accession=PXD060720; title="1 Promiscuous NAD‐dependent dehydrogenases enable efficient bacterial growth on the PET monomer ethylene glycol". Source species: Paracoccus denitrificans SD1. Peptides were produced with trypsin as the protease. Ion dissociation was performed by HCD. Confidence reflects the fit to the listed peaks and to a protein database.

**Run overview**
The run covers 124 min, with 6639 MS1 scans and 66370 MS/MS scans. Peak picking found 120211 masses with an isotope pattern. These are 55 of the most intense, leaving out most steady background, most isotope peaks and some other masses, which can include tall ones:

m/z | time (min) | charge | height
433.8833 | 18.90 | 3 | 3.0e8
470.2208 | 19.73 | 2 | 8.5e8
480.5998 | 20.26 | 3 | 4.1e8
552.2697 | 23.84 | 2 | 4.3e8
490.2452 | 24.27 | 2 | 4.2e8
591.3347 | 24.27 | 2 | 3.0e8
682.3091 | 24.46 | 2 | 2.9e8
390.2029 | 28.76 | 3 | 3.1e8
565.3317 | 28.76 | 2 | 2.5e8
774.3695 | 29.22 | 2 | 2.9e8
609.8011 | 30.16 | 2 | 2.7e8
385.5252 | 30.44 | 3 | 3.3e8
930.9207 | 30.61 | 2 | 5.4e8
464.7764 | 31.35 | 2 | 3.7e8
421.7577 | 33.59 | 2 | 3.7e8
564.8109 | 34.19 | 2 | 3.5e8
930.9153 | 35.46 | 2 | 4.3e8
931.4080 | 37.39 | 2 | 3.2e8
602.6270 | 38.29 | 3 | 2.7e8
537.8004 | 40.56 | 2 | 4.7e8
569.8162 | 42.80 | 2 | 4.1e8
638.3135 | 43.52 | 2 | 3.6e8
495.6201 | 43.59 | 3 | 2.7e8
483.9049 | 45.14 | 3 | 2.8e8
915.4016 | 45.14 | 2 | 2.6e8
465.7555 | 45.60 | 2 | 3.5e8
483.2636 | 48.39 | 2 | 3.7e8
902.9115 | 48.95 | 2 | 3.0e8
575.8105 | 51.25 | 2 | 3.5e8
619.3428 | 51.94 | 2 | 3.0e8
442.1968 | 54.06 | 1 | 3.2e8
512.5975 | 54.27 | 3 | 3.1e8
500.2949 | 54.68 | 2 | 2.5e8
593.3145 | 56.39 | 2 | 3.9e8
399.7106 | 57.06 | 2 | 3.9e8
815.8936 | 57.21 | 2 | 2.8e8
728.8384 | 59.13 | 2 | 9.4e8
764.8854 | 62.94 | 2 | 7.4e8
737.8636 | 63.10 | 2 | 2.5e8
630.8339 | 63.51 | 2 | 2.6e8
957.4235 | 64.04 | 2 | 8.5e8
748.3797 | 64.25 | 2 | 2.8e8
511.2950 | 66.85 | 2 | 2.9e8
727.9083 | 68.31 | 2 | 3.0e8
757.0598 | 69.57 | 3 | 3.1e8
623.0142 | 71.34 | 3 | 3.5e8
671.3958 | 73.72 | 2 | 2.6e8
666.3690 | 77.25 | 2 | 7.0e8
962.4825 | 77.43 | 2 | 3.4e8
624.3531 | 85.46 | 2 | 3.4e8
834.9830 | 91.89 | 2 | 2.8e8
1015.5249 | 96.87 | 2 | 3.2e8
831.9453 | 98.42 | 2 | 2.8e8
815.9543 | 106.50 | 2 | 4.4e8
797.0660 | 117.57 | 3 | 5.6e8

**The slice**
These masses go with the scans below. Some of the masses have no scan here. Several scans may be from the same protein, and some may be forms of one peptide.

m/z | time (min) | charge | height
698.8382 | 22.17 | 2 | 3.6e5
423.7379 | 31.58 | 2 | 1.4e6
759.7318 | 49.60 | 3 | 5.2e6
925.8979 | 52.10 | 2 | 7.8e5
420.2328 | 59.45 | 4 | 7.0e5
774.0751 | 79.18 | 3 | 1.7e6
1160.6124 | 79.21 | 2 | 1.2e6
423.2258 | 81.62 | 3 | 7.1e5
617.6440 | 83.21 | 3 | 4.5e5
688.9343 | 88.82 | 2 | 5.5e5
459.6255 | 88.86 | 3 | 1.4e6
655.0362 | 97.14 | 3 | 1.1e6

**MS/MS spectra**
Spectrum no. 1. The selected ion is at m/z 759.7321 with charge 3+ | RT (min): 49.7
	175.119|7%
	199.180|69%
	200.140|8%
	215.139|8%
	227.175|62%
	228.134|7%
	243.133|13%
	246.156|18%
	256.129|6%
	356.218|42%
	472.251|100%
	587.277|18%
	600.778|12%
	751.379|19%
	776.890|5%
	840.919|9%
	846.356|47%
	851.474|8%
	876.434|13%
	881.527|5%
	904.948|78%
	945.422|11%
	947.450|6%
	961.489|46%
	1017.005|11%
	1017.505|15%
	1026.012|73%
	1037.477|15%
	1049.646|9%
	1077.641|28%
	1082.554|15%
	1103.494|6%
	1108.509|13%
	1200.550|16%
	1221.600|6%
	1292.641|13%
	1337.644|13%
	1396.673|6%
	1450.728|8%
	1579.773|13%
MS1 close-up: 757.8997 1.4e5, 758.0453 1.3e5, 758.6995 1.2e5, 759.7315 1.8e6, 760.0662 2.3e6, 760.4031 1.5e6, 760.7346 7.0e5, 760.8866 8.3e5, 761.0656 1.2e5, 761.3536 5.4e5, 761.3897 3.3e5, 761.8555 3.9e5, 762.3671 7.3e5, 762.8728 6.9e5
Fragment ions: 175.119 -> y1; 246.156 -> y2; 472.251 -> y4; 587.277 -> y5; 846.356 -> y8; 945.422 -> y9; 1103.494 -> y11; 1200.550 -> y12; 600.778 -> y12^2; 1396.673 -> y14; 776.890 -> y15^2; 840.919 -> y16^2; 876.434 -> y17^2; 904.948 -> y18^2; 961.489 -> y19^2; 1026.012 -> y20^2; 1082.554 -> y21^2; 227.175 -> b2; 356.218 -> b3; 881.527 -> b8; 1077.641 -> b10; 1017.005 -> y20-H2O^2; 1017.505 -> y20-NH3^2; 199.180 -> a2; 1049.646 -> a10; 215.139 -> internal-LE-CO; 243.133 -> internal-LE; 256.129 -> internal-PGT
Top hit: ILELGAQRPVPGTVSGDDPEAR
Reliability: 99%

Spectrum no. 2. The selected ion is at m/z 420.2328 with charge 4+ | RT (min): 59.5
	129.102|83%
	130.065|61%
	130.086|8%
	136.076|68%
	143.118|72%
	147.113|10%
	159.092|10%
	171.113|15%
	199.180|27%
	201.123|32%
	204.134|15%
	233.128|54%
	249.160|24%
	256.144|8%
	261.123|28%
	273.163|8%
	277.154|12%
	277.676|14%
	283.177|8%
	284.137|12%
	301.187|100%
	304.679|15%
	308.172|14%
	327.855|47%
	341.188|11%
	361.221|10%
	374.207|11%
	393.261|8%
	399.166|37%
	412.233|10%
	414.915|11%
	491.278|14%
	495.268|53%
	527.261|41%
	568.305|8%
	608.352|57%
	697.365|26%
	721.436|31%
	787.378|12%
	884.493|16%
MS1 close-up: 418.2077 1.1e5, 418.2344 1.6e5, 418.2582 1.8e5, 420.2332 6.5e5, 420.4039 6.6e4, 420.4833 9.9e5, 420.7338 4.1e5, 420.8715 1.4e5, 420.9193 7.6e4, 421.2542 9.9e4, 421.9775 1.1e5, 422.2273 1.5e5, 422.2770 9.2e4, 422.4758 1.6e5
Fragment ions: 147.113 -> y1; 204.134 -> y2; 301.187 -> y3; 495.268 -> y5; 608.352 -> y6; 304.679 -> y6^2; 721.436 -> y7; 361.221 -> y7^2; 884.493 -> y8; 491.278 -> y9^2; 327.855 -> y9^3; 171.113 -> b2; 697.365 -> b6; 129.102 -> y1-H2O; 130.086 -> y1-NH3; 283.177 -> y3-H2O; 143.118 -> a2; 233.128 -> internal-PY-CO; 249.160 -> internal-YL-CO; 256.144 -> internal-PW-CO; 261.123 -> internal-PY; 277.154 -> internal-YL; 284.137 -> internal-PW; 308.172 -> internal-IGH; 374.207 -> internal-PYL; 399.166 -> internal-PWD; 412.233 -> internal-KPW; 527.261 -> internal-KPWD; 136.076 -> Imm-Y; 159.092 -> Imm-W
Top hit: GLKPWDPYLIGHPGK
Reliability: 99%

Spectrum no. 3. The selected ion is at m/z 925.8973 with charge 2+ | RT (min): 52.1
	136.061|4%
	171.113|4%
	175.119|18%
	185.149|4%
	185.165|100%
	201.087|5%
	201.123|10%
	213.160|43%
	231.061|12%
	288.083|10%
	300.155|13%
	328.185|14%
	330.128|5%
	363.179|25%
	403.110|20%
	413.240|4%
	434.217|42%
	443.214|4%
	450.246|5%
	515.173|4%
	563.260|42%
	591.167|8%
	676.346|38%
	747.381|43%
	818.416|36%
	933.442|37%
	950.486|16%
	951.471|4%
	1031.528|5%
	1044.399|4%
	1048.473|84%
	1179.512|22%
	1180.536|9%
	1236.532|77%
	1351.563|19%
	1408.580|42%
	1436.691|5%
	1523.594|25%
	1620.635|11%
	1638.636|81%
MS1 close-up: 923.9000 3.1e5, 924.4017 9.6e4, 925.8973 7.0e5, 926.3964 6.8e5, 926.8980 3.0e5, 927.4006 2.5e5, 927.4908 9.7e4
Fragment ions: 175.119 -> y1; 363.179 -> y3; 434.217 -> y4; 563.260 -> y5; 676.346 -> y6; 747.381 -> y7; 818.416 -> y8; 933.442 -> y9; 1048.473 -> y10; 1179.512 -> y11; 1236.532 -> y12; 1351.563 -> y13; 1408.580 -> y14; 1523.594 -> y15; 1638.636 -> y16; 213.160 -> b2; 328.185 -> b3; 443.214 -> b4; 1620.635 -> y16-H2O; 185.165 -> a2; 201.087 -> internal-EA; 231.061 -> internal-DD; 288.083 -> internal-DDG; 330.128 -> internal-VDD; 403.110 -> internal-DDGD
Top hit: IVDDGDGMDDAALEAGMR
Reliability: 99%

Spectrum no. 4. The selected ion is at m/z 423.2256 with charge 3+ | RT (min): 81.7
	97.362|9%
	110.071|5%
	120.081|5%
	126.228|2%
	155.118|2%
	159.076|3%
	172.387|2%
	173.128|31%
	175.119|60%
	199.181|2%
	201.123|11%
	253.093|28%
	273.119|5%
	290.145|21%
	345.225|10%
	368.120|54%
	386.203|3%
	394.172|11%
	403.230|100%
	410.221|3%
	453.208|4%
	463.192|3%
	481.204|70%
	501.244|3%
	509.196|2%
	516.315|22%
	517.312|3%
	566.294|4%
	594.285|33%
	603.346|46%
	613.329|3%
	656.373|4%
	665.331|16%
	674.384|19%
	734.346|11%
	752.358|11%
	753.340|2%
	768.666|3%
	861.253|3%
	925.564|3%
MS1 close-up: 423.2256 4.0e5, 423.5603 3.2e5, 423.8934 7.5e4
Fragment ions: 175.119 -> y1; 290.145 -> y2; 403.230 -> y3; 516.315 -> y4; 603.346 -> y5; 674.384 -> y6; 253.093 -> b2; 368.120 -> b3; 481.204 -> b4; 594.285 -> b5; 665.331 -> b6; 752.358 -> b7; 273.119 -> y2-NH3; 386.203 -> y3-NH3; 656.373 -> y6-H2O; 463.192 -> b4-H2O; 734.346 -> b7-H2O; 453.208 -> a4; 566.294 -> a5; 159.076 -> internal-AS; 173.128 -> internal-SI-CO; 201.123 -> internal-SI; 110.071 -> Imm-H
Top hit: DHDLLASILDR
Reliability: 99%

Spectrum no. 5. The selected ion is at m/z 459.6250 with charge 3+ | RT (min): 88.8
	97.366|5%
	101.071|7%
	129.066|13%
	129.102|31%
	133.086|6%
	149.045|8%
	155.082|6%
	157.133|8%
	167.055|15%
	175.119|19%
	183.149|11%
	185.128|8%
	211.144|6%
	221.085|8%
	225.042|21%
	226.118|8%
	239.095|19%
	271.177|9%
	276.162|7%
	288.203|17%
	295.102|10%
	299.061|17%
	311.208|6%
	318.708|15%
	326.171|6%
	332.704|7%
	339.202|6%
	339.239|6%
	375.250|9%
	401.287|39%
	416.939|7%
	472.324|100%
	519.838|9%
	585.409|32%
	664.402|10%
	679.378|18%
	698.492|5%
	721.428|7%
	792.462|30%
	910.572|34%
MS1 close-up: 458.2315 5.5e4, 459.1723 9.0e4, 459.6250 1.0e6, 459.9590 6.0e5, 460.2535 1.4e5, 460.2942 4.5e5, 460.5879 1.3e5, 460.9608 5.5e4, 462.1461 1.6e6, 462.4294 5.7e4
Fragment ions: 175.119 -> y1; 288.203 -> y2; 401.287 -> y3; 472.324 -> y4; 585.409 -> y5; 698.492 -> y6; 910.572 -> y8; 519.838 -> y9^2; 416.939 -> y11^3; 129.066 -> b2; 226.118 -> b3; 339.202 -> b4; 679.378 -> b7; 792.462 -> b8; 271.177 -> y2-NH3; 101.071 -> a2; 311.208 -> a4; 155.082 -> internal-GP; 157.133 -> internal-LA-CO; 183.149 -> internal-PL-CO; 185.128 -> internal-LA; 211.144 -> internal-PL; 326.171 -> internal-PDI; 339.239 -> internal-PLK; 664.402 -> internal-PLKPDI
Top hit: AGPLKPDILALLR
Reliability: 99%

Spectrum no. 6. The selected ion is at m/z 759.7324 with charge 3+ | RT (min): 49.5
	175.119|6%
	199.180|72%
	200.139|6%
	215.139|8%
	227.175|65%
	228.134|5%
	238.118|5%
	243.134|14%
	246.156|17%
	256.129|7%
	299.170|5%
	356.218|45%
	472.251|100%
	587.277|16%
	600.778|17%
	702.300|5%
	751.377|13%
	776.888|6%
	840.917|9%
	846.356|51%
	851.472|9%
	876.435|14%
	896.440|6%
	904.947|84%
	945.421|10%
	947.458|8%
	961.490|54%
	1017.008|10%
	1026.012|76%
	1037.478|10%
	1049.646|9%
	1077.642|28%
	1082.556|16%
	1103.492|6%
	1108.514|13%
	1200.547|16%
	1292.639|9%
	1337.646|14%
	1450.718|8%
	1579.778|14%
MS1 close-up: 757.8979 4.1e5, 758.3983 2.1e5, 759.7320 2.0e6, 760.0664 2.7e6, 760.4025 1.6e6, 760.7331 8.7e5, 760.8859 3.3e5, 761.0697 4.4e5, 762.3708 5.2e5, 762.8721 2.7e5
Same precursor as scan 1 and at about the same time. Shared peaks include scan 1's y12^2, y15^2, y16^2, y17^2, y18^2, y19^2, y20^2 and y21^2.
Fragment ions: 175.119 -> y1; 246.156 -> y2; 472.251 -> y4; 587.277 -> y5; 702.300 -> y6; 846.356 -> y8; 945.421 -> y9; 1103.492 -> y11; 1200.547 -> y12; 600.778 -> y12^2; 776.888 -> y15^2; 840.917 -> y16^2; 876.435 -> y17^2; 904.947 -> y18^2; 961.490 -> y19^2; 1026.012 -> y20^2; 1082.556 -> y21^2; 227.175 -> b2; 356.218 -> b3; 1077.642 -> b10; 896.440 -> y18-NH3^2; 1017.008 -> y20-H2O^2; 199.180 -> a2; 1049.646 -> a10; 215.139 -> internal-LE-CO; 238.118 -> internal-PGT-H2O; 243.134 -> internal-LE; 256.129 -> internal-PGT
Top hit: ILELGAQRPVPGTVSGDDPEAR
Reliability: 99%

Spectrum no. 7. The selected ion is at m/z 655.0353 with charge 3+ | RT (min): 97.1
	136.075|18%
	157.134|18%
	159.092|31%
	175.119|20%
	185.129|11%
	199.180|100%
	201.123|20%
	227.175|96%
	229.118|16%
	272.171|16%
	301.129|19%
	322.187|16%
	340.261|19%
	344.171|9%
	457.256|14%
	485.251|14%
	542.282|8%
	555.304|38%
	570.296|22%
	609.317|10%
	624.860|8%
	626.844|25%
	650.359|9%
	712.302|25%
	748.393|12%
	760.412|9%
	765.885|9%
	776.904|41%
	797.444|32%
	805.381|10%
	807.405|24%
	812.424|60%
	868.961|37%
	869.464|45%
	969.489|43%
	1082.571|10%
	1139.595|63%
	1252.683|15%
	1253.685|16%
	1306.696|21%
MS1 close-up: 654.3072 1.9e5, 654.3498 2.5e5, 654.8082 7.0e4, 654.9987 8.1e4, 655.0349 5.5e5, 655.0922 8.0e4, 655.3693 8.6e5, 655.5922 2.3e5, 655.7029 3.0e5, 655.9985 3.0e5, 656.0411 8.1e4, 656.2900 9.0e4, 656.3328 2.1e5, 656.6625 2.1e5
Fragment ions: 175.119 -> y1; 272.171 -> y2; 555.304 -> y4; 797.444 -> y7; 969.489 -> y9; 485.251 -> y9^2; 1082.571 -> y10; 1139.595 -> y11; 570.296 -> y11^2; 1252.683 -> y12; 626.844 -> y12^2; 748.393 -> y14^2; 776.904 -> y15^2; 812.424 -> y16^2; 868.961 -> y17^2; 227.175 -> b2; 340.261 -> b3; 199.180 -> a2; 157.134 -> internal-LA-CO; 185.129 -> internal-LA; 301.129 -> internal-GGW; 159.092 -> Imm-W; 869.464 -> y17^2 isotope; 1253.685 -> y12 isotope
Top hit: LLLAGGWLGLGDGGKPWPR
Reliability: 99%

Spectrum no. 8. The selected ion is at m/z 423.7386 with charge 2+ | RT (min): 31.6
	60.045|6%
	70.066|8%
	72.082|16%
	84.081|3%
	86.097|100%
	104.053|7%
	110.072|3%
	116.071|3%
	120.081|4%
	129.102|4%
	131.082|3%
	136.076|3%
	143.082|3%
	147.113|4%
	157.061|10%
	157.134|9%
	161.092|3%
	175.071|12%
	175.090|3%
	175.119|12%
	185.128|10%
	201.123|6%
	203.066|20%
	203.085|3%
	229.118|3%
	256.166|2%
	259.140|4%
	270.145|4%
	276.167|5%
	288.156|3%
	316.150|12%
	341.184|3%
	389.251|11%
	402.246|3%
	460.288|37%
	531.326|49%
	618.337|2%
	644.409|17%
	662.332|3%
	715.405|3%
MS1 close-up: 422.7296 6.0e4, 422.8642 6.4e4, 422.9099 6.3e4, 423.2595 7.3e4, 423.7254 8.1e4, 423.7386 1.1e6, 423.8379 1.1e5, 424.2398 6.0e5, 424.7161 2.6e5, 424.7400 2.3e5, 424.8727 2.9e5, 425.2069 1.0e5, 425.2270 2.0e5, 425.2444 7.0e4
Fragment ions: 175.119 -> y1; 276.167 -> y2; 389.251 -> y3; 460.288 -> y4; 531.326 -> y5; 644.409 -> y6; 203.066 -> b2; 316.150 -> b3; 259.140 -> y2-NH3; 60.045 -> a1; 175.071 -> a2; 288.156 -> a3; 143.082 -> internal-AA; 157.134 -> internal-LA-CO; 185.128 -> internal-LA; 201.123 -> internal-DL-CO; 229.118 -> internal-DL; 256.166 -> internal-LAA; 86.097 -> Imm-L/I
Top hit: SDLAALTR
Reliability: 99%

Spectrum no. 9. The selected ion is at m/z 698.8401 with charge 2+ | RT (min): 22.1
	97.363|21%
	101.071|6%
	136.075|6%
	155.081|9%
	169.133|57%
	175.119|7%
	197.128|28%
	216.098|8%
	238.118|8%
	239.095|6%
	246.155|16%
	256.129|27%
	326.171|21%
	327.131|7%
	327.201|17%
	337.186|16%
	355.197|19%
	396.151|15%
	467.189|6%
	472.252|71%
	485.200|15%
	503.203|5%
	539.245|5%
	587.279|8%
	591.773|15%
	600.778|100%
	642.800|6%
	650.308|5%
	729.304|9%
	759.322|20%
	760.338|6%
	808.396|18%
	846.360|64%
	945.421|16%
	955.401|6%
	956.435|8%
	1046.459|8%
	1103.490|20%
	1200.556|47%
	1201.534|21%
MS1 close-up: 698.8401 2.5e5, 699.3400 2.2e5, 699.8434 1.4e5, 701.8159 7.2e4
Against scan 1, the neutral mass is about 880.51 Da lighter. The peaks in common include scan 1's y2, y4, y5, y8, y9, y11, y12 and y12^2. Moved by the same mass: scan 1's b10 to 197.128 (b2 here).
Fragment ions: 175.119 -> y1; 246.155 -> y2; 472.252 -> y4; 587.279 -> y5; 759.322 -> y7; 846.360 -> y8; 945.421 -> y9; 1046.459 -> y10; 1103.490 -> y11; 1200.556 -> y12; 600.778 -> y12^2; 650.308 -> y13^2; 197.128 -> b2; 591.773 -> y12-H2O^2; 169.133 -> a2; 155.081 -> internal-PG; 238.118 -> internal-PGT-H2O; 256.129 -> internal-PGT; 355.197 -> internal-VPGT
Top hit: PVPGTVSGDDPEAR
Reliability: 99%

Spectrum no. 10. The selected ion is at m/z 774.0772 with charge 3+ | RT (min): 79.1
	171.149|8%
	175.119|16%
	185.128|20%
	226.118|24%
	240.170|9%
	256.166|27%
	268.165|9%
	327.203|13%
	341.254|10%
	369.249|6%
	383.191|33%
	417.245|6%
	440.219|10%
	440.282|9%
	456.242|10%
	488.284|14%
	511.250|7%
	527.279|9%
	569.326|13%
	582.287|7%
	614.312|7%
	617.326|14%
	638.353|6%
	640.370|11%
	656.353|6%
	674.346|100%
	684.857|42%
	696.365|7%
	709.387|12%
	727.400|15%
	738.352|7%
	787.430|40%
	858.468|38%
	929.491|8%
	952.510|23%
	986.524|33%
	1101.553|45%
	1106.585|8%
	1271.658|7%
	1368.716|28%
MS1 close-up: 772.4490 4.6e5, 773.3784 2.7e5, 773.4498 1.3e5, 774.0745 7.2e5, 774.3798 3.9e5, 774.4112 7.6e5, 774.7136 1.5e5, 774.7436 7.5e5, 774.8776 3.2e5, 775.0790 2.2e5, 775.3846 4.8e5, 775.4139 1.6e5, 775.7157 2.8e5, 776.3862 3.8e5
Fragment ions: 175.119 -> y1; 417.245 -> y3; 488.284 -> y4; 617.326 -> y5; 674.346 -> y6; 787.430 -> y7; 858.468 -> y8; 986.524 -> y10; 1101.553 -> y11; 1271.658 -> y13; 1368.716 -> y14; 684.857 -> y14^2; 185.128 -> b2; 256.166 -> b3; 369.249 -> b4; 440.282 -> b5; 569.326 -> b6; 640.370 -> b7; 727.400 -> b8; 952.510 -> b10; 1106.585 -> b12; 709.387 -> b8-H2O; 341.254 -> a4; 226.118 -> internal-PQ; 268.165 -> internal-PGI; 327.203 -> internal-AALA; 383.191 -> internal-PGID; 511.250 -> internal-PGIDGA
Top hit: LAALAEASPQPGIDGAALGEALER
Reliability: 99%

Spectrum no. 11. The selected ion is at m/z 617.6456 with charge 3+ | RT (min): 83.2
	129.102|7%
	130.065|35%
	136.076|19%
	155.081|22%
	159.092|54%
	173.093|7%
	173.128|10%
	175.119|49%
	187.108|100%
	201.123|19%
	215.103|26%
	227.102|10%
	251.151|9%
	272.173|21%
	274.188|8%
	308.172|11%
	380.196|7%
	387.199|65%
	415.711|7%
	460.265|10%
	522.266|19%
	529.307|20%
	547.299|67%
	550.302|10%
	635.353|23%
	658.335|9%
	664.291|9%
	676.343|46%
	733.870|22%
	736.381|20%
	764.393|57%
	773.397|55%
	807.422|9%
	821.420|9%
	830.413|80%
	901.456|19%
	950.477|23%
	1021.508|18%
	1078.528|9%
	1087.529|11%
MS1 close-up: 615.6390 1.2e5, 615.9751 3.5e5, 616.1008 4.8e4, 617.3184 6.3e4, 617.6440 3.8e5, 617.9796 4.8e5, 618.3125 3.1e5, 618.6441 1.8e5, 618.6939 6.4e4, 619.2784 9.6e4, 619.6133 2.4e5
Fragment ions: 175.119 -> y1; 274.188 -> y2; 460.265 -> y3; 547.299 -> y4; 676.343 -> y5; 773.397 -> y6; 387.199 -> y6^2; 830.413 -> y7; 415.711 -> y7^2; 901.456 -> y8; 1087.529 -> y9; 733.870 -> y12^2; 215.103 -> b2; 522.266 -> b5; 635.353 -> b6; 764.393 -> b7; 950.477 -> b8; 1021.508 -> b9; 1078.528 -> b10; 658.335 -> y5-H2O; 187.108 -> a2; 155.081 -> internal-GP; 227.102 -> internal-PE; 251.151 -> internal-HL; 308.172 -> internal-AVH; 380.196 -> internal-HLE; 159.092 -> Imm-W
Top hit: DVAVHLEWAGPESWVR
Reliability: 99%

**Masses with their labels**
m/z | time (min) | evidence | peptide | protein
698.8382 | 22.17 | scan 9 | PVPGTVSGDDPEAR | Biopolymer transporter ExbB (A1B1W2)
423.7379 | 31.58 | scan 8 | SDLAALTR | Biopolymer transporter ExbB (A1B1W2)
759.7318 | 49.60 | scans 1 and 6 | ILELGAQRPVPGTVSGDDPEAR | Biopolymer transporter ExbB (A1B1W2)
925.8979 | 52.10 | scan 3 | IVDDGDGMDDAALEAGMR | ATP-binding protein (A1B3T5)
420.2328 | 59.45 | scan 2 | GLKPWDPYLIGHPGK | ATP-binding protein (A1B3T5)
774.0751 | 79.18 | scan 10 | LAALAEASPQPGIDGAALGEALER | Biopolymer transporter ExbB (A1B1W2)
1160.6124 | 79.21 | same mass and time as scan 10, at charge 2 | LAALAEASPQPGIDGAALGEALER | Biopolymer transporter ExbB (A1B1W2)
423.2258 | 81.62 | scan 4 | DHDLLASILDR | ATP-binding protein (A1B3T5)
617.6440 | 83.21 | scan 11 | DVAVHLEWAGPESWVR | ATP-binding protein (A1B3T5)
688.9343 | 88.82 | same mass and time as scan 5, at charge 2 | AGPLKPDILALLR | ATP-binding protein (A1B3T5)
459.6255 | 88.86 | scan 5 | AGPLKPDILALLR | ATP-binding protein (A1B3T5)
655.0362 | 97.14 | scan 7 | LLLAGGWLGLGDGGKPWPR | ATP-binding protein (A1B3T5)

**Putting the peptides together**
- Scans 1, 6, 8, 9 and 10: 4 peptides of Biopolymer transporter ExbB (Pden_1405, A1B1W2). These scans cover residues 441-464, 500-521 and 551-558 of its 569 residues.
- Scans 2, 3, 4, 5, 7 and 11: 6 peptides of ATP-binding protein (Pden_2087, A1B3T5). These scans cover residues 42-75, 215-229, 285-303 and 395-418 of its 500 residues.